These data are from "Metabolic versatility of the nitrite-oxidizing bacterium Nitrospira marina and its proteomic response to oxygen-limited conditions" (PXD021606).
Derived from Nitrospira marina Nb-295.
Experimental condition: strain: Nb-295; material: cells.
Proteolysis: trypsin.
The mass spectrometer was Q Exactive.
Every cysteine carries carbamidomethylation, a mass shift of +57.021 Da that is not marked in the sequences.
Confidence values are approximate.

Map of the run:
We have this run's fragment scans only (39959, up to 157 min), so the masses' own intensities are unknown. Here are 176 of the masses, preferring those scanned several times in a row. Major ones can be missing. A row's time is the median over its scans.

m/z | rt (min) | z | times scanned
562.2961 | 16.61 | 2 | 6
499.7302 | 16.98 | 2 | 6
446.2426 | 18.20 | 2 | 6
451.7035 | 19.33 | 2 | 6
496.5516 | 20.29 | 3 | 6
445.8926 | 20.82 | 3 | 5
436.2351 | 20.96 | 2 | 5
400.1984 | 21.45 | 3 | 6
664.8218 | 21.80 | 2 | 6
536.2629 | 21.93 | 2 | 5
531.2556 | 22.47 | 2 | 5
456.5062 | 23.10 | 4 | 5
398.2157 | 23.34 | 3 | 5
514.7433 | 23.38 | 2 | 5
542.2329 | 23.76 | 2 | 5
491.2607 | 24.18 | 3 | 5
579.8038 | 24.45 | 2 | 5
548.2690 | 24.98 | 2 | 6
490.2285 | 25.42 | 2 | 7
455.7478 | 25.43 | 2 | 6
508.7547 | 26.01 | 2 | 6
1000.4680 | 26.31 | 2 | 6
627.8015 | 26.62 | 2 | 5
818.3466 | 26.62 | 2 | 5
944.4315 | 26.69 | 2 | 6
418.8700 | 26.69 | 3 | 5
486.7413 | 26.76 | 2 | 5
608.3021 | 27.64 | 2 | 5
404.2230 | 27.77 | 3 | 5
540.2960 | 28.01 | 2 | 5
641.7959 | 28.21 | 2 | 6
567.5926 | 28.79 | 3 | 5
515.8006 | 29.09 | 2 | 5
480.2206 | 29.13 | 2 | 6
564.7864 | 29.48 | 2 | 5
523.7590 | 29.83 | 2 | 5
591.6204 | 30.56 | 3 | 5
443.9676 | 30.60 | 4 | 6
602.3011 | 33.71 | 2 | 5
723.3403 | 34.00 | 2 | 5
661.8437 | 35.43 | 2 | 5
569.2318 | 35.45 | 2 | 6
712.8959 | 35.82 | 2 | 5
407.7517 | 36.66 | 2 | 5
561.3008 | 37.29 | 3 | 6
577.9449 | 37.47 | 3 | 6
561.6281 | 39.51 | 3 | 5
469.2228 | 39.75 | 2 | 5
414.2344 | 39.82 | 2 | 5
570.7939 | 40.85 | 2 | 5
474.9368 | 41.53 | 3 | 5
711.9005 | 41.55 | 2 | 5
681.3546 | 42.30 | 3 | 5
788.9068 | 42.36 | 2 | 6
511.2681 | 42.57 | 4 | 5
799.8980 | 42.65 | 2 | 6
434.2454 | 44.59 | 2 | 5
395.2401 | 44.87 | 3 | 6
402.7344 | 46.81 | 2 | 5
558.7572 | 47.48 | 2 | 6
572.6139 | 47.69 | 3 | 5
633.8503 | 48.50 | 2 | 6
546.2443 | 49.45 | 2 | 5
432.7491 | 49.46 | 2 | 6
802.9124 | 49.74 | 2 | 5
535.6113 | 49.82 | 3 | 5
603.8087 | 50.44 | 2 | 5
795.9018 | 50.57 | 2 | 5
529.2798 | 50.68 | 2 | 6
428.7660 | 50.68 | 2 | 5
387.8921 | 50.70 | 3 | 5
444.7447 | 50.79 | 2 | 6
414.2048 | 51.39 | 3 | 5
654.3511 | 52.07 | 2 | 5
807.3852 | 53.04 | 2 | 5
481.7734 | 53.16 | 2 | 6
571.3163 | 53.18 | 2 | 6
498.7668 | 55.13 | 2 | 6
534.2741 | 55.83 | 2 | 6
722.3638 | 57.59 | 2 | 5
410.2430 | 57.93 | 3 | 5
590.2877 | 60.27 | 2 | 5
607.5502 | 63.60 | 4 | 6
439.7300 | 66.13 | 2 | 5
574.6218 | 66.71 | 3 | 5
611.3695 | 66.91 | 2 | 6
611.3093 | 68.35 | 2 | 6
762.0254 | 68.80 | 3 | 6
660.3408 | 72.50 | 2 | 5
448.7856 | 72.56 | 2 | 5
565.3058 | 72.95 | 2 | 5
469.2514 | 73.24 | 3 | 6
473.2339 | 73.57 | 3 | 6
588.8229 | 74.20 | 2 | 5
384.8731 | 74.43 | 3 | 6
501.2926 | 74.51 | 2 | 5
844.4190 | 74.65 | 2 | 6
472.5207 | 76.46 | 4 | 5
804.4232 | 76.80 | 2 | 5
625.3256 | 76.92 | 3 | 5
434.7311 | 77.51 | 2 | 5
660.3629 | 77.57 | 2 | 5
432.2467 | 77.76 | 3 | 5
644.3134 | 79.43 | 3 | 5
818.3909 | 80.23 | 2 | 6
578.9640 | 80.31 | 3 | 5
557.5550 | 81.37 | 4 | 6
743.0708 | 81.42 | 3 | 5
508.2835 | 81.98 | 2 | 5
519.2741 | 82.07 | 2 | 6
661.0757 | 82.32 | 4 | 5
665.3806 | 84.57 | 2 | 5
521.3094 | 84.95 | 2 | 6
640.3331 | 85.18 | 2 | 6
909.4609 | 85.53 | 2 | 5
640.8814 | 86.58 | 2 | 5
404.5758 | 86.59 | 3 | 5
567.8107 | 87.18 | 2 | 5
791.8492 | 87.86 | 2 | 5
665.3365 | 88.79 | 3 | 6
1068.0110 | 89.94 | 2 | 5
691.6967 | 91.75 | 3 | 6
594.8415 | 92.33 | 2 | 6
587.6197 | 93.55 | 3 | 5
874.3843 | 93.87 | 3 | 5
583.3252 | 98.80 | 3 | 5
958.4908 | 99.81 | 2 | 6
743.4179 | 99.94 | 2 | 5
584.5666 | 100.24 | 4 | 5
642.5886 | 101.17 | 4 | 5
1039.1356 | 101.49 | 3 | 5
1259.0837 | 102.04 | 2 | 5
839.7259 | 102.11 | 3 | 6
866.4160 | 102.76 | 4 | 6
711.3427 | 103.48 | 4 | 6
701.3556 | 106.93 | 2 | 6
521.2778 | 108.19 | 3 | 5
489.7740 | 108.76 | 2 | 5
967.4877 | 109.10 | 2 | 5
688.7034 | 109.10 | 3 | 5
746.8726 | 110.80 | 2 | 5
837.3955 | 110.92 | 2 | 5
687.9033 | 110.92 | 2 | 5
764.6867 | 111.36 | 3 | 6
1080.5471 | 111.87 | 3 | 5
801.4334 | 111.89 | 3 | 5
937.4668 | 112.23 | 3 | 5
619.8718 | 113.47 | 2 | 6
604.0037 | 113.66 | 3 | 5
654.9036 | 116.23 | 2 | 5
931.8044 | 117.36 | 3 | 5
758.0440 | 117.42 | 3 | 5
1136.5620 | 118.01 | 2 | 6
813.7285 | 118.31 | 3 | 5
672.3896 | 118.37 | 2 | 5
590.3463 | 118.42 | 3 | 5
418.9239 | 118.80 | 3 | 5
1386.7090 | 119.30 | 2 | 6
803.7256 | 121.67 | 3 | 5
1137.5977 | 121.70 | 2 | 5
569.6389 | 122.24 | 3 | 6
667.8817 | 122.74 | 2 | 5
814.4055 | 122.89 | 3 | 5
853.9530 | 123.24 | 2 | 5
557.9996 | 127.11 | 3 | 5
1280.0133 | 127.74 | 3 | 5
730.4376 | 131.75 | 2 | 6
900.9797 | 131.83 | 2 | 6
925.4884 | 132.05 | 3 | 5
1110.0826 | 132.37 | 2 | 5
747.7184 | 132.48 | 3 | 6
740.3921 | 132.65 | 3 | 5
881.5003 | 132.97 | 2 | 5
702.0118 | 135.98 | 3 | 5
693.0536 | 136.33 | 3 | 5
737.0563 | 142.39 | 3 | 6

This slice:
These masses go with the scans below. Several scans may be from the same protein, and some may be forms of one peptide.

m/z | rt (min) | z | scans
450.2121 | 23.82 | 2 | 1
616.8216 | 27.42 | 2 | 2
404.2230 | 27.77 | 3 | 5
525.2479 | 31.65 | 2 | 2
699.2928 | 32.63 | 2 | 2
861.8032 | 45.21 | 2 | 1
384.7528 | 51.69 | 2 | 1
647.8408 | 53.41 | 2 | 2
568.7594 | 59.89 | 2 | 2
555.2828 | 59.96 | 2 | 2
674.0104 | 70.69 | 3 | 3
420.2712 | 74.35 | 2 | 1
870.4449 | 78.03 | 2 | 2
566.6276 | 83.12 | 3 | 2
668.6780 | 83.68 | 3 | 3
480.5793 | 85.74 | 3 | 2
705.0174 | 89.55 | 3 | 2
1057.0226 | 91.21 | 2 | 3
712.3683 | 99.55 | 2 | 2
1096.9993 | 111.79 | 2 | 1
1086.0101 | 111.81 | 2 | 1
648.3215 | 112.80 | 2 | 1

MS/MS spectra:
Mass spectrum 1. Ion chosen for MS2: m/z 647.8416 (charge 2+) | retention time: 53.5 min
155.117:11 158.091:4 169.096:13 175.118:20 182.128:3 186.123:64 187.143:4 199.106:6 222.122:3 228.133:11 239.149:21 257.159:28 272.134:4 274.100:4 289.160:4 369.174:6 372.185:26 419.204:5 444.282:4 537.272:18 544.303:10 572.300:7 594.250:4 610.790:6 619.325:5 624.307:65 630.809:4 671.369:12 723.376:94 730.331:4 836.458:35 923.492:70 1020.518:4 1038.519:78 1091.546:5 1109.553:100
Assignments: none
ID: unknown

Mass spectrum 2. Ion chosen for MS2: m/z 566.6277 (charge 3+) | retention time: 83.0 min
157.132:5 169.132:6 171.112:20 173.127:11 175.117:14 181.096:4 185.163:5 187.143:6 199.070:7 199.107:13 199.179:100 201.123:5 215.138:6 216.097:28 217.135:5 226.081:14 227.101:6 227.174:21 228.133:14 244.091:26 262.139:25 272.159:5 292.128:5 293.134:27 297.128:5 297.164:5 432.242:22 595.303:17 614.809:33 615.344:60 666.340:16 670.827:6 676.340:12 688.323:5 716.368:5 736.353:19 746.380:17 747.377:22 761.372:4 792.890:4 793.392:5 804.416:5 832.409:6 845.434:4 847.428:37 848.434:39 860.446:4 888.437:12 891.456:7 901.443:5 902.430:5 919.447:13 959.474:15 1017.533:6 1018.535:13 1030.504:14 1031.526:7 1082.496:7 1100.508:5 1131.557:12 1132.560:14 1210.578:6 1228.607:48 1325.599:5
Assignments: none
ID: none found

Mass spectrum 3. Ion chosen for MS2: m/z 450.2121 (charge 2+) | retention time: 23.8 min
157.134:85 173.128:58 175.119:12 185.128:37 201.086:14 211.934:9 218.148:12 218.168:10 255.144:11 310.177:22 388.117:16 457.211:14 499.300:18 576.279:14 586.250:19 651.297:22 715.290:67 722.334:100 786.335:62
Assignments:
| m/z | ion |
|---|---|
| 157.134 | a2+ |
| 185.128 | b2+ |
| 201.086 | int AE |
| 310.177 | y2+ |
| 457.211 | y3+ |
| 586.250 | y4+ |
| 651.297 | y5-CH4SO+ |
| 715.290 | y5+ |
| 722.334 | y6-CH4SO+ |
| 786.335 | y6+ |
ID: LAEEM[Oxidation]YK, probability 99%
Protein: Chaperone protein DnaK (dnaK, A0A0K2GDF1, Nitrospira moscoviensis)

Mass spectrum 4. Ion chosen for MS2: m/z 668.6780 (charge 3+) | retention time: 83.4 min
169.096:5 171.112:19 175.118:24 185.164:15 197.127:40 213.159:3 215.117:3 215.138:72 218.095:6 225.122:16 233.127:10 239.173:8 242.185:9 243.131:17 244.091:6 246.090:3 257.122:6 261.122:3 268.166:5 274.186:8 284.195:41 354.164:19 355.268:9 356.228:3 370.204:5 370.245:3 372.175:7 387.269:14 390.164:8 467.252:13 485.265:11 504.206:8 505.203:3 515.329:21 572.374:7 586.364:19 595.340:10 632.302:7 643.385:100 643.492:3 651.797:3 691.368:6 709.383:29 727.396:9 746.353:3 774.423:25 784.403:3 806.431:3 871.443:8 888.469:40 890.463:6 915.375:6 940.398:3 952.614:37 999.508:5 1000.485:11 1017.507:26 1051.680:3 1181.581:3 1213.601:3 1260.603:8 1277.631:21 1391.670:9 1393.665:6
Assignments:
| m/z | ion |
|---|---|
| 175.118 | y1+ |
| 185.164 | int LV-CO |
| 213.159 | int LV |
| 215.138 | a2+ |
| 218.095 | int NM-CO |
| 225.122 | b2-H2O+ |
| 233.127 | int PY-CO |
| 242.185 | int LK |
| 243.131 | b2+ |
| 244.091 | int EN |
| 246.090 | int NM |
| 257.122 | int GAQ |
| 261.122 | int PY |
| 274.186 | y2+ |
| 354.164 | b3-H2O+ |
| 356.228 | int LKN |
| 370.204 | int GAQL |
| 370.245 | y3-NH3+ |
| 372.175 | b3+ |
| 387.269 | y3+ |
| 390.164 | int PYE |
| 467.252 | b4-H2O+ |
| 504.206 | int NPYE |
| 515.329 | y4+ |
| 586.364 | y5+ |
| 595.340 | b5-H2O+ |
| 643.385 | y6+ |
| 709.383 | b6-H2O+ |
| 727.396 | b6+ |
| 774.423 | y7+ |
| 806.431 | b7-H2O+ |
| 871.443 | y8-NH3+ |
| 888.469 | y8+ |
| 999.508 | y9-H2O+ |
| 1000.485 | y9-NH3+ |
| 1017.507 | y9+ |
| 1260.603 | y11-NH3+ |
| 1277.631 | y11+ |
| 1391.670 | y12+ |
ID: E[Methyl]VELKNPYENMGAQLVR, probability 90%
Protein: Chaperonin GroEL (groEL, A0A0K2G9S5, Nitrospira moscoviensis)

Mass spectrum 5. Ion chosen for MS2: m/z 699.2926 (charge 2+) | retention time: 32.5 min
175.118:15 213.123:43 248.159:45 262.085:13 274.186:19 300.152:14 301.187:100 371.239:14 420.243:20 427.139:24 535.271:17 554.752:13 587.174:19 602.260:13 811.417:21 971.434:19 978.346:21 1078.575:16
Assignments: none
ID: unassigned

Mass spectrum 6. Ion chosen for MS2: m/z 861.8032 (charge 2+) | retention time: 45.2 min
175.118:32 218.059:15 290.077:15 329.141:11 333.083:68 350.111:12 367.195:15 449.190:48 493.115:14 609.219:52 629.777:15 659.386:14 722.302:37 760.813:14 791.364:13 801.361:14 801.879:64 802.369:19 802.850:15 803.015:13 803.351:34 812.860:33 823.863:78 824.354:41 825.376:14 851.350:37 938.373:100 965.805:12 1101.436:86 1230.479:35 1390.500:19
Assignments:
| m/z | ion |
|---|---|
| 175.118 | y1+ |
| 218.059 | b2+ |
| 290.077 | int CE |
| 333.083 | b3+ |
| 449.190 | y4+ |
| 493.115 | b4+ |
| 609.219 | y5+ |
| 722.302 | y6+ |
| 938.373 | y8+ |
| 1101.436 | y9+ |
| 1230.479 | y10+ |
| 1390.500 | y11+ |
ID: CGDCEYTDICGGCR, probability 99%
Protein: Radical SAM superfamily protein, putative Coenzyme PQQ synthesis protein E (NIDE0561, D8PAS6, Nitrospira defluvii)

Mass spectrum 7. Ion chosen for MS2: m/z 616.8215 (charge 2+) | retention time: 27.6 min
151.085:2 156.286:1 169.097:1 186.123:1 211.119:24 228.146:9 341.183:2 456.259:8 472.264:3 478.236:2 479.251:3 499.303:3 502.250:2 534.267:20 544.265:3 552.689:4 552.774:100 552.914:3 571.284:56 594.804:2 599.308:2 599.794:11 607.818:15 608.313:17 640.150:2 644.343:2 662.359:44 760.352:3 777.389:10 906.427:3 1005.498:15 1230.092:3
Assignments: none
ID: no reliable match

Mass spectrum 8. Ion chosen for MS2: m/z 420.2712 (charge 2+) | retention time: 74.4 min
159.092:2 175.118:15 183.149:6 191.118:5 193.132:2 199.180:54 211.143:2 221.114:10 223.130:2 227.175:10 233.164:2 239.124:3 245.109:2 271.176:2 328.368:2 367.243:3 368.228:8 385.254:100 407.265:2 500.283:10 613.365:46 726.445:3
Assignments:
| m/z | ion |
|---|---|
| 175.118 | y1+ |
| 183.149 | int PI-CO |
| 199.180 | a2+ |
| 211.143 | int PI |
| 227.175 | b2+ |
| 271.176 | y2-NH3+ |
| 367.243 | y3-H2O+ |
| 368.228 | y3-NH3+ |
| 385.254 | y3+ |
| 500.283 | y4+ |
| 613.365 | y5+ |
| 726.445 | y6+ |
ID: LILDPIR, probability 99%
Protein: RND efflux system, multidrug resistance protein (ttgB, D8PIS2, Nitrospira defluvii)

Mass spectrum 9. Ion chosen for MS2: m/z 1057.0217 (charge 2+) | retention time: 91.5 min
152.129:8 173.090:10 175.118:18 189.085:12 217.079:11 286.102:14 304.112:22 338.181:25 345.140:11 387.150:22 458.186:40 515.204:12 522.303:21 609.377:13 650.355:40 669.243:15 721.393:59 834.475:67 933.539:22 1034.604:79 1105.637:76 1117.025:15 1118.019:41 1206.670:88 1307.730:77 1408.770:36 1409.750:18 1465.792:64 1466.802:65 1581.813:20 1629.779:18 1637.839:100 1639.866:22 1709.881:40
Assignments:
| m/z | ion |
|---|---|
| 173.090 | int TA |
| 175.118 | y1+ |
| 189.085 | b2+ |
| 217.079 | int DT |
| 286.102 | b3-H2O+ |
| 304.112 | b3+ |
| 338.181 | y2+ |
| 345.140 | int DTAG |
| 387.150 | b4-H2O+ |
| 458.186 | b5-H2O+ |
| 515.204 | b6-H2O+ |
| 522.303 | y4+ |
| 650.355 | y5+ |
| 721.393 | y6+ |
| 834.475 | y7+ |
| 933.539 | y8+ |
| 1034.604 | y9+ |
| 1105.637 | y10+ |
| 1206.670 | y11+ |
| 1307.730 | y12+ |
| 1408.770 | y13+ |
| 1465.792 | y14+ |
| 1466.802 | y14+ M+1 |
| 1637.839 | y16+ |
ID: TSDTAGDGTTTATVLAQAIYR, probability 99%
Protein: Chaperonin GroEL (groEL, A0A0K2G9S5, Nitrospira moscoviensis)

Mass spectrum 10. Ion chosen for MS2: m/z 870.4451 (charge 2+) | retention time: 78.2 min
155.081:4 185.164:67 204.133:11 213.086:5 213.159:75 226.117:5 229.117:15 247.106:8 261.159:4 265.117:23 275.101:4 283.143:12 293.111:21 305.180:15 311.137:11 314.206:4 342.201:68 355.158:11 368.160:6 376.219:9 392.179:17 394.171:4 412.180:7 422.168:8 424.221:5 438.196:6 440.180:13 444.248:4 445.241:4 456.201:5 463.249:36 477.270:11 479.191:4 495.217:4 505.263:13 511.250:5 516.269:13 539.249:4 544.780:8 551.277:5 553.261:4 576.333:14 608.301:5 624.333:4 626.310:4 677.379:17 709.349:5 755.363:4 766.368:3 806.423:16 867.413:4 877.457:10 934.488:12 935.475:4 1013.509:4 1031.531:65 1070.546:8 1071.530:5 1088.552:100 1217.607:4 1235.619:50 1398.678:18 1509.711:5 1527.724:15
Assignments:
| m/z | ion |
|---|---|
| 155.081 | int GP |
| 185.164 | a2+ |
| 204.133 | y2+ |
| 213.159 | b2+ |
| 226.117 | int PGA |
| 229.117 | int VE |
| 265.117 | int EY-CO |
| 275.101 | int EY-H2O |
| 283.143 | int YF-CO |
| 293.111 | int EY |
| 305.180 | y3+ |
| 311.137 | int YF |
| 314.206 | a3+ |
| 342.201 | b3+ |
| 355.158 | int PGAE |
| 368.160 | int YFG |
| 376.219 | y4+ |
| 392.179 | int VEY |
| 422.168 | int EYF-H2O |
| 440.180 | int EYF |
| 445.241 | y5-H2O+ |
| 463.249 | y5+ |
| 477.270 | a4+ |
| 505.263 | b4+ |
| 516.269 | y11++ |
| 539.249 | int VEYF |
| 544.780 | y12++ |
| 576.333 | y6+ |
| 677.379 | y7+ |
| 709.349 | b6+ |
| 755.363 | y15-H2O++ |
| 806.423 | y8+ |
| 877.457 | y9+ |
| 1031.531 | y11+ |
| 1070.546 | y12-H2O+ |
| 1071.530 | y12-NH3+ |
| 1088.552 | y12+ |
| 1217.607 | y13-H2O+ |
| 1235.619 | y13+ |
| 1398.678 | y14+ |
| 1509.711 | y15-H2O+ |
| 1527.724 | y15+ |
ID: IVEYFGPGAETISATGK, probability 99%
Protein: Aconitate hydratase A (acnA, A0A0K2G845, Nitrospira moscoviensis)

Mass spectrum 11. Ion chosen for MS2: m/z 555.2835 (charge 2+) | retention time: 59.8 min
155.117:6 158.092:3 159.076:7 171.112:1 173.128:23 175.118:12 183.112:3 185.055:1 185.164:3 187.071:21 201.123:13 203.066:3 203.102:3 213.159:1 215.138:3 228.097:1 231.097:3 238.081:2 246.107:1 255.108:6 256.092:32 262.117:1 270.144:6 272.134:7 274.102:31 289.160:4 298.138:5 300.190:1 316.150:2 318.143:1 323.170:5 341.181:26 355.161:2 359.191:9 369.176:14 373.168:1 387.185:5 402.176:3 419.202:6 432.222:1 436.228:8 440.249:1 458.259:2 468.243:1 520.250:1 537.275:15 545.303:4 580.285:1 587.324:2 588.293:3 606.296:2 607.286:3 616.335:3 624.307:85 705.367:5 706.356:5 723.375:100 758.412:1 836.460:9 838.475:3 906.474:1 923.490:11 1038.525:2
Assignments: none
ID: no confident match

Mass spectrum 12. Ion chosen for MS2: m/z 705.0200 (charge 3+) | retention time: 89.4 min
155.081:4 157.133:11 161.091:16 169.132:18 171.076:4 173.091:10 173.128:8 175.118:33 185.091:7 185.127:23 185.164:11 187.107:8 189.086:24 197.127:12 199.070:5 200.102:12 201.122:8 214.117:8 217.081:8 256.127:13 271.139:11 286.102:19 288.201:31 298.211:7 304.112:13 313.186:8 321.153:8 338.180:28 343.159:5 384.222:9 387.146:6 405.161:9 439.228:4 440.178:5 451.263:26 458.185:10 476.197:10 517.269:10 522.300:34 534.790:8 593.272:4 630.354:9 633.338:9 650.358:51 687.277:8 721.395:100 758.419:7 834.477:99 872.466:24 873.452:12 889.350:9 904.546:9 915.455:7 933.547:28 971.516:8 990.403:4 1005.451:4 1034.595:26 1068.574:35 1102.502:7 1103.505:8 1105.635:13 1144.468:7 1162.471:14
Same neutral mass as scan 9, in a different charge state, but 2 min earlier. Recurring here: scan 9's y2+, y4+, y5+, y6+, y7+, y8+, y9+ and y10+.
Assignments:
| m/z | ion |
|---|---|
| 155.081 | int TA-H2O |
| 157.133 | int LA-CO |
| 161.091 | a2+ |
| 171.076 | b2-H2O+ |
| 173.091 | int TA |
| 173.128 | int TV-CO |
| 175.118 | y1+ |
| 185.127 | int LA |
| 189.086 | b2+ |
| 199.070 | int DT-H2O |
| 200.102 | int AQ |
| 201.122 | int TV |
| 217.081 | int DT |
| 271.139 | int AQA |
| 286.102 | b3-H2O+ |
| 304.112 | b3+ |
| 313.186 | int LAQ |
| 321.153 | y2-NH3+ |
| 338.180 | y2+ |
| 384.222 | int LAQA |
| 387.146 | b4-H2O+ |
| 405.161 | b4+ |
| 451.263 | y3+ |
| 458.185 | b5-H2O+ |
| 476.197 | b5+ |
| 522.300 | y4+ |
| 633.338 | y5-NH3+ |
| 650.358 | y5+ |
| 721.395 | y6+ |
| 834.477 | y7+ |
| 889.350 | b10-H2O+ |
| 933.547 | y8+ |
| 990.403 | b11-H2O+ |
| 1034.595 | y9+ |
| 1105.635 | y10+ |
| 1162.471 | b13-H2O+ |
ID: TSDTAGDGTTTATVLAQAIYR, probability 99%
Protein: Chaperonin GroEL (groEL, A0A0K2G9S5, Nitrospira moscoviensis)

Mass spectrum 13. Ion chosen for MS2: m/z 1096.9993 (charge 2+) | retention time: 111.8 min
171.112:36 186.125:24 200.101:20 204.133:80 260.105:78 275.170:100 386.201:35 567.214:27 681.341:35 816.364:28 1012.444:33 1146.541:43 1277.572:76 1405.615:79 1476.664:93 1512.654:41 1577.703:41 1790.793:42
Assignments: none
ID: unidentified

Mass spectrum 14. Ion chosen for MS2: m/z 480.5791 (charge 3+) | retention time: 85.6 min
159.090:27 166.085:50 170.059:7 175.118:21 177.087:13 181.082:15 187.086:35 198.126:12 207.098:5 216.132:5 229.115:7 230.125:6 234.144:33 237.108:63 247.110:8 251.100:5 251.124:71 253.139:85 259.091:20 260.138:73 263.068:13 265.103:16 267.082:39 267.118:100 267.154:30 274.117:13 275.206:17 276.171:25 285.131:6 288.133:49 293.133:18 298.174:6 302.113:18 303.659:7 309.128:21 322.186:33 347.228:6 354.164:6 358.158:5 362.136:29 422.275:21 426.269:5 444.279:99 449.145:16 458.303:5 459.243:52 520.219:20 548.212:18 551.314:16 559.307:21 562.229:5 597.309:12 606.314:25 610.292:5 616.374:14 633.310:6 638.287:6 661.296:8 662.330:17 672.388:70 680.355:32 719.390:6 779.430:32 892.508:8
Assignments: none
ID: not identified

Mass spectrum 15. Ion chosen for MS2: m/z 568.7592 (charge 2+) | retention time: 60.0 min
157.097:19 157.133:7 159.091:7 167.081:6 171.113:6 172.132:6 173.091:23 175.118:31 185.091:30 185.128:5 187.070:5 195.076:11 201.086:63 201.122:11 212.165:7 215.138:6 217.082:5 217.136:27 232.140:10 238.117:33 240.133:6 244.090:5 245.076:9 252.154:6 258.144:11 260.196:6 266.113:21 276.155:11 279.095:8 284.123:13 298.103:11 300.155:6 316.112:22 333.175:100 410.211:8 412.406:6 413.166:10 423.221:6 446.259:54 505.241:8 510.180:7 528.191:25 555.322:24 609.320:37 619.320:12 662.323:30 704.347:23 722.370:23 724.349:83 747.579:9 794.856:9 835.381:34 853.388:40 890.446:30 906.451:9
Assignments:
| m/z | ion |
|---|---|
| 171.113 | int LG |
| 173.091 | int TA |
| 185.091 | a2+ |
| 187.070 | int GE |
| 195.076 | b2-H2O+ |
| 201.086 | int AE |
| 217.082 | int ED-CO |
| 245.076 | int ED |
| 258.144 | y2-H2O+ |
| 266.113 | b3-H2O+ |
| 276.155 | y2+ |
| 279.095 | int DY |
| 284.123 | b3+ |
| 298.103 | int AED-H2O |
| 300.155 | int LGE |
| 316.112 | int AED |
| 333.175 | y3+ |
| 413.166 | b4+ |
| 446.259 | y4+ |
| 510.180 | b5-H2O+ |
| 528.191 | b5+ |
| 609.320 | y5+ |
| 724.349 | y6+ |
| 835.381 | y7-H2O+ |
| 853.388 | y7+ |
ID: [Gln->pyro-Glu]-QTAEDYLGEK, probability 99%
Protein: Chaperone protein DnaK (dnaK, A0A0K2GDF1, Nitrospira moscoviensis)

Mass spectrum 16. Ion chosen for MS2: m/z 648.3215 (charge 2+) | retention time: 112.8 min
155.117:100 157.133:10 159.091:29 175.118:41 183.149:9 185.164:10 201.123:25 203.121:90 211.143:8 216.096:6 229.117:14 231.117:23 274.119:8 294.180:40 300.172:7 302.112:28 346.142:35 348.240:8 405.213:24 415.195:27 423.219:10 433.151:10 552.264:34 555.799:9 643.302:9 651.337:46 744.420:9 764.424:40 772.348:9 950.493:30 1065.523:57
Assignments:
| m/z | ion |
|---|---|
| 159.091 | immonium W |
| 201.123 | int VE-CO |
| 203.121 | a2+ |
| 229.117 | int VE |
| 231.117 | b2+ |
| 274.119 | int DW-CO |
| 294.180 | y2+ |
| 300.172 | int WL |
| 302.112 | int DW |
| 346.142 | b3+ |
| 405.213 | y3-H2O+ |
| 415.195 | int DWL |
| 423.219 | y3+ |
| 433.151 | int MDW |
| 552.264 | y4+ |
| 651.337 | y5+ |
| 764.424 | y6+ |
| 950.493 | y7+ |
| 1065.523 | y8+ |
ID: VMDWLVEEFK, probability 99%
Protein: a variant or close relative of Chaperone protein DnaK (dnaK, A0A0K2GDF1, Nitrospira moscoviensis)

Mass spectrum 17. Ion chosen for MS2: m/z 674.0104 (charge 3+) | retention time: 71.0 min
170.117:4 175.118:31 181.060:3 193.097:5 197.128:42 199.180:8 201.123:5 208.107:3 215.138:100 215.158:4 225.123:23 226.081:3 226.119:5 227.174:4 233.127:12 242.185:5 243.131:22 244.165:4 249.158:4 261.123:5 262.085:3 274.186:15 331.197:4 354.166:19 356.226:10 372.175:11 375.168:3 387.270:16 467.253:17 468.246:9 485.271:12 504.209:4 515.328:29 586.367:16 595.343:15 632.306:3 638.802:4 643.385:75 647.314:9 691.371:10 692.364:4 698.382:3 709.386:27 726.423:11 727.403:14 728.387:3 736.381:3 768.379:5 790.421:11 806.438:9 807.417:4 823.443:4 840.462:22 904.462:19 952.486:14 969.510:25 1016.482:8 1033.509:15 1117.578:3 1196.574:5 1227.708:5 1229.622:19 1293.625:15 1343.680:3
Relative to scan 4, the neutral mass is about 16.00 Da heavier. Recurring here: that scan's b3+, b6+, y1+, y2+, y3+, y4+, y5+ and y6+. Shifted by that mass: that scan's y7+ to 790.421, y8+ to 904.462, y9+ to 1033.509, y11+ to 1293.625.
Assignments:
| m/z | ion |
|---|---|
| 175.118 | y1+ |
| 215.138 | a2+ |
| 225.123 | b2-H2O+ |
| 233.127 | int PY-CO |
| 242.185 | int LK |
| 243.131 | b2+ |
| 261.123 | int PY |
| 262.085 | int NM[Oxidation] |
| 274.186 | y2+ |
| 354.166 | b3-H2O+ |
| 356.226 | int LKN |
| 372.175 | b3+ |
| 387.270 | y3+ |
| 467.253 | b4-H2O+ |
| 485.271 | int ELKN |
| 504.209 | int NPYE |
| 515.328 | y4+ |
| 586.367 | y5+ |
| 595.343 | b5-H2O+ |
| 638.802 | y11-NH3++ |
| 643.385 | y6+ |
| 647.314 | y11++ |
| 709.386 | b6-H2O+ |
| 726.423 | y7-CH4SO+ |
| 727.403 | b6+ |
| 736.381 | y13-CH4SO++ |
| 768.379 | y13++ |
| 790.421 | y7+ |
| 806.438 | b7-H2O+ |
| 807.417 | b7-NH3+ |
| 840.462 | y8-CH4SO+ |
| 904.462 | y8+ |
| 969.510 | b8-H2O+ |
| 1016.482 | y9-NH3+ |
| 1033.509 | y9+ |
| 1196.574 | y10+ |
| 1229.622 | y11-CH4SO+ |
| 1293.625 | y11+ |
ID: E[Methyl]VELKNPYENM[Oxidation]GAQLVR, probability 85%
Protein: Chaperonin GroEL (groEL, A0A0K2G9S5, Nitrospira moscoviensis)

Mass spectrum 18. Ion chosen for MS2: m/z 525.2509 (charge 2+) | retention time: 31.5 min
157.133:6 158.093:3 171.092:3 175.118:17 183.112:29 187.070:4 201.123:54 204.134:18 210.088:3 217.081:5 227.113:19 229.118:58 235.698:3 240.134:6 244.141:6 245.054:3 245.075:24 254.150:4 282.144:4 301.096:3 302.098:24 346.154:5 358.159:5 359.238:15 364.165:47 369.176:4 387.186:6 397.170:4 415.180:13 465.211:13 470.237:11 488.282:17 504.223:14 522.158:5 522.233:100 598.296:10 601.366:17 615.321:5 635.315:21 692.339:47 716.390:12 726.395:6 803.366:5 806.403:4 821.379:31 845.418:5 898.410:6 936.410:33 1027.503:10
Assignments:
| m/z | ion |
|---|---|
| 187.070 | int EG |
| 201.123 | a2+ |
| 204.134 | y2+ |
| 217.081 | int DE-CO |
| 229.118 | b2+ |
| 245.075 | int DE |
| 302.098 | int DEG |
| 346.154 | y3-H2O+ |
| 358.159 | b3+ |
| 364.165 | y3+ |
| 387.186 | a4+ |
| 397.170 | b4-H2O+ |
| 415.180 | b4+ |
| 465.211 | y4+ |
| 504.223 | y5-H2O+ |
| 522.233 | y5+ |
| 635.315 | y6+ |
| 692.339 | y7+ |
| 803.366 | y8-H2O+ |
| 821.379 | y8+ |
| 936.410 | y9+ |
ID: LDEGIGTCGK, probability 99%
Protein: Peptidase U62 (tldD, B3U4U3, Nitrospira defluvii)

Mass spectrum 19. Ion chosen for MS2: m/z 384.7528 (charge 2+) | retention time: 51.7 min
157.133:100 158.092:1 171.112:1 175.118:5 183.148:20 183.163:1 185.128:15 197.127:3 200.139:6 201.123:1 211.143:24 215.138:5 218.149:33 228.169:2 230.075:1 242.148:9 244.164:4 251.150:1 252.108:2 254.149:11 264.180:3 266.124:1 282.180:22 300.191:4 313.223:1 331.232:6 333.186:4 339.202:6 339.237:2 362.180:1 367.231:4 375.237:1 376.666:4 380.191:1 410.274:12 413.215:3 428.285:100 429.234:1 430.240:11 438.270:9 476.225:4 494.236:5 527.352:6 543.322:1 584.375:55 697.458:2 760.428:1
Assignments:
| m/z | ion |
|---|---|
| 157.133 | a2+ |
| 171.112 | int IG |
| 183.148 | int PI-CO |
| 185.128 | b2+ |
| 197.127 | int VP |
| 200.139 | y2-H2O+ |
| 201.123 | y2-NH3+ |
| 211.143 | int PI |
| 218.149 | y2+ |
| 242.148 | b3+ |
| 254.149 | int GVP |
| 264.180 | y5++ |
| 282.180 | int PIA |
| 313.223 | y3-H2O+ |
| 331.232 | y3+ |
| 367.231 | int IGVP |
| 410.274 | y4-H2O+ |
| 428.285 | y4+ |
| 438.270 | b5+ |
| 527.352 | y5+ |
| 584.375 | y6+ |
| 697.458 | y7+ |
ID: AIGVPIAK, probability 50%; alternatively AIGVPLAK, probability 50%
The sequence fits with Ile and with Leu.
Protein: Carbamoyl phosphate synthase large chain (carB, A0A0K2GFT3, Nitrospira moscoviensis)

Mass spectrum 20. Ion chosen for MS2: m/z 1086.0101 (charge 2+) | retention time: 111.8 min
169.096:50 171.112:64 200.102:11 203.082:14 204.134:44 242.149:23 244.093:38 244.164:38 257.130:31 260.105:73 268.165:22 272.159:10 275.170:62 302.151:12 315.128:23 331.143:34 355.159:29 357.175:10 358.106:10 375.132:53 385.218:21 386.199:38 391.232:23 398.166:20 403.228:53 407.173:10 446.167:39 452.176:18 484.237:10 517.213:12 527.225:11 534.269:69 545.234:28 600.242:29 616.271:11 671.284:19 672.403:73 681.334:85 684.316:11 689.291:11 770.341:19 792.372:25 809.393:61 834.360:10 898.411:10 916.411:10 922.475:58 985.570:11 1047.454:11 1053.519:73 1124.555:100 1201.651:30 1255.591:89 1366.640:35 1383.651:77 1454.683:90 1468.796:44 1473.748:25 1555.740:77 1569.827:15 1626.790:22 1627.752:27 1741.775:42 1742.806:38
Assignments:
| m/z | ion |
|---|---|
| 171.112 | b2+ |
| 200.102 | int AQ |
| 203.082 | int AM |
| 204.134 | y2+ |
| 242.149 | int LQ |
| 244.093 | int QD |
| 260.105 | int MQ |
| 275.170 | y3+ |
| 302.151 | b3+ |
| 315.128 | int QDA |
| 331.143 | int AMQ |
| 375.132 | int MQD |
| 385.218 | y4-H2O+ |
| 386.199 | y4-NH3+ |
| 403.228 | y4+ |
| 407.173 | int QFM |
| 446.167 | int AMQD |
| 527.225 | b5-H2O+ |
| 534.269 | y5+ |
| 545.234 | b5+ |
| 616.271 | b6+ |
| 681.334 | y6+ |
| 770.341 | b8-H2O+ |
| 792.372 | y7-NH3+ |
| 809.393 | y7+ |
| 898.411 | b9-H2O+ |
| 916.411 | b9+ |
| 922.475 | y8+ |
| 1047.454 | b10+ |
| 1053.519 | y9+ |
| 1124.555 | y10+ |
| 1255.591 | y11+ |
| 1366.640 | y12-NH3+ |
| 1383.651 | y12+ |
| 1454.683 | y13+ |
| 1555.740 | y14+ |
| 1626.790 | y15+ |
| 1741.775 | y16+ |
ID: VAMQDATAQMAMLQFMQAGK, probability 99%
Protein: Aconitate hydratase A (acnA, A0A0K2G845, Nitrospira moscoviensis)

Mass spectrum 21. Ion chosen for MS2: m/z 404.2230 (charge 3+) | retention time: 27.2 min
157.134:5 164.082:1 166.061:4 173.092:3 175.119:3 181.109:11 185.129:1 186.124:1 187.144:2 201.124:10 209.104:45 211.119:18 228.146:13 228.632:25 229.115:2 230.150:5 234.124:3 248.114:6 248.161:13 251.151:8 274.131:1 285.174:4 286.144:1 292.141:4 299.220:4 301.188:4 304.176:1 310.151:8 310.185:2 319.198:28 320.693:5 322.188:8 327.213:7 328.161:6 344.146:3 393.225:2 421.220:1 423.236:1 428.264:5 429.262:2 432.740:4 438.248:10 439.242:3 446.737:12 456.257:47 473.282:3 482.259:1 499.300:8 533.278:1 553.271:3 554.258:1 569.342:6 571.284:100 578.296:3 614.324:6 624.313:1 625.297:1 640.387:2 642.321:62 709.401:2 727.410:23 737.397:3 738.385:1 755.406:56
Assignments:
| m/z | ion |
|---|---|
| 157.134 | int AL-CO |
| 173.092 | int AT |
| 181.109 | int HA-CO |
| 185.129 | int AL |
| 209.104 | int HA |
| 211.119 | b2-NH3+ |
| 228.146 | b2+ |
| 228.632 | b4++ |
| 230.150 | y2-H2O+ |
| 248.161 | y2+ |
| 251.151 | int LH |
| 285.174 | y5++ |
| 286.144 | b5++ |
| 292.141 | int HAT-H2O |
| 299.220 | a3+ |
| 301.188 | y3-H2O+ |
| 310.151 | int HAT |
| 310.185 | b3-NH3+ |
| 319.198 | y3+ |
| 320.693 | y6++ |
| 322.188 | int ALH |
| 327.213 | b3+ |
| 344.146 | int VED |
| 393.225 | int ALHA |
| 423.236 | int LHAT |
| 428.264 | a4+ |
| 438.248 | b4-H2O+ |
| 446.737 | b8++ |
| 456.257 | b4+ |
| 482.259 | b9++ |
| 553.271 | b5-H2O+ |
| 554.258 | b5-NH3+ |
| 569.342 | y5+ |
| 571.284 | b5+ |
| 614.324 | a6+ |
| 624.313 | b6-H2O+ |
| 625.297 | b6-NH3+ |
| 642.321 | b6+ |
| 727.410 | a7+ |
| 737.397 | b7-H2O+ |
| 738.385 | b7-NH3+ |
| 755.406 | b7+ |
ID: ARVEDALHATK, probability 99%
Protein: Chaperonin GroEL (groEL, A0A0K2G9S5, Nitrospira moscoviensis)

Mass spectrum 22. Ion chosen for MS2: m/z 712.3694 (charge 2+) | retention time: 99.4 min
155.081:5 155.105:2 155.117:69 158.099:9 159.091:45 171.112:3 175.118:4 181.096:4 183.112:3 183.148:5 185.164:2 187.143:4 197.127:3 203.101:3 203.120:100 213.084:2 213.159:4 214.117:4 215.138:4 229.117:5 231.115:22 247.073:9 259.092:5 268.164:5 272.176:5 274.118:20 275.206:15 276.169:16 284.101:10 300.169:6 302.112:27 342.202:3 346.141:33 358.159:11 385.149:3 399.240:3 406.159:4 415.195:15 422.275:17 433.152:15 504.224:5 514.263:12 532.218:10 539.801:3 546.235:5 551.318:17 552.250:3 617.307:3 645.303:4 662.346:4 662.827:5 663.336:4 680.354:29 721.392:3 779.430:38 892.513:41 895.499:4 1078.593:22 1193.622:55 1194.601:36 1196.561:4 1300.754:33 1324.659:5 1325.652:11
Against scan 16, this peptide measures about 128.10 Da heavier. Shared peaks include that scan's b2+ and b3+. Moved by the same mass: that scan's y2+ to 422.275 (y3+ here), y3+ to 551.318 (y4+ here), y4+ to 680.354 (y5+ here), y5+ to 779.430 (y6+ here), y6+ to 892.513 (y7+ here).
Assignments:
| m/z | ion |
|---|---|
| 159.091 | immonium W |
| 185.164 | int LV-CO |
| 203.120 | a2+ |
| 213.159 | int LV |
| 229.117 | int VE |
| 231.115 | b2+ |
| 247.073 | int MD |
| 259.092 | int EE |
| 272.176 | int WL-CO |
| 274.118 | int DW-CO |
| 275.206 | y2+ |
| 276.169 | int FK |
| 300.169 | int WL |
| 302.112 | int DW |
| 342.202 | int LVE |
| 346.141 | b3+ |
| 358.159 | int VEE |
| 399.240 | int WLV |
| 406.159 | int EEF |
| 415.195 | int DWL |
| 422.275 | y3+ |
| 433.152 | int MDW |
| 504.224 | a4+ |
| 514.263 | int DWLV |
| 532.218 | b4+ |
| 539.801 | y8++ |
| 546.235 | int MDWL |
| 551.318 | y4+ |
| 617.307 | a5+ |
| 645.303 | b5+ |
| 662.346 | y5-H2O+ |
| 662.827 | y10++ |
| 663.336 | y5-NH3+ |
| 680.354 | y5+ |
| 779.430 | y6+ |
| 892.513 | y7+ |
| 1078.593 | y8+ |
| 1193.622 | y9+ |
| 1324.659 | y10+ |
ID: VMDWLVEEFKK, probability 99%
Protein: a variant or close relative of Chaperone protein DnaK (dnaK, A0A0K2GDF1, Nitrospira moscoviensis)

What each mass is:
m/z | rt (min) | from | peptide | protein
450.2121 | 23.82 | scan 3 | LAEEM[Oxidation]YK | dnaK
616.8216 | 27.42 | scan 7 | unlabelled | -
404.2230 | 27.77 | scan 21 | ARVEDALHATK | groEL
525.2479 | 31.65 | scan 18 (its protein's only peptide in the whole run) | LDEGIGTCGK | tldD (rests on one peptide)
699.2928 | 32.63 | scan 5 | unlabelled | -
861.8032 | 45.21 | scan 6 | CGDCEYTDICGGCR | Radical SAM superfamily protein, putative Coenzyme PQQ synthesis protein E (D8PAS6)
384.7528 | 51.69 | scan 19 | AIGVPIAK (I or L uncertain) | carB
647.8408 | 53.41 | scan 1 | unlabelled | -
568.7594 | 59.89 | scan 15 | [Gln->pyro-Glu]-QTAEDYLGEK | dnaK
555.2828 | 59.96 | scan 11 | unlabelled | -
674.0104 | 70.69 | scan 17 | E[Methyl]VELKNPYENM[Oxidation]GAQLVR | groEL
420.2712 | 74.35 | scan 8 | LILDPIR | ttgB
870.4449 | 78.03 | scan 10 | IVEYFGPGAETISATGK | acnA
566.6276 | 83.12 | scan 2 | unlabelled | -
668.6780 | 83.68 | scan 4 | E[Methyl]VELKNPYENMGAQLVR | groEL
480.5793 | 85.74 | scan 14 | unlabelled | -
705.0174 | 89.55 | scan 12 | TSDTAGDGTTTATVLAQAIYR | groEL
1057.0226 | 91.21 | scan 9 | TSDTAGDGTTTATVLAQAIYR | groEL
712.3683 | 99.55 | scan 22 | VMDWLVEEFKK | a variant or close relative of dnaK
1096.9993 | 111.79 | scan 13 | unlabelled | -
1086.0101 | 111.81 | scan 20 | VAMQDATAQMAMLQFMQAGK | acnA
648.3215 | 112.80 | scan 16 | VMDWLVEEFK | a variant or close relative of dnaK

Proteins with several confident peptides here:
- Scans 3, 15, 16 and 22: 4 peptides of Chaperone protein DnaK (dnaK, A0A0K2GDF1, Nitrospira moscoviensis) or of its close relatives.
- Scans 4, 9, 12, 17 and 21: 3 peptides of Chaperonin GroEL (groEL, A0A0K2G9S5, Nitrospira moscoviensis). These scans cover residues 58-74, 80-100 and 393-403 of its 545 residues.
- Scans 10 and 20: 2 peptides of Aconitate hydratase A (acnA, A0A0K2G845, Nitrospira moscoviensis). These scans cover residues 61-80 and 229-245 of its 748 residues.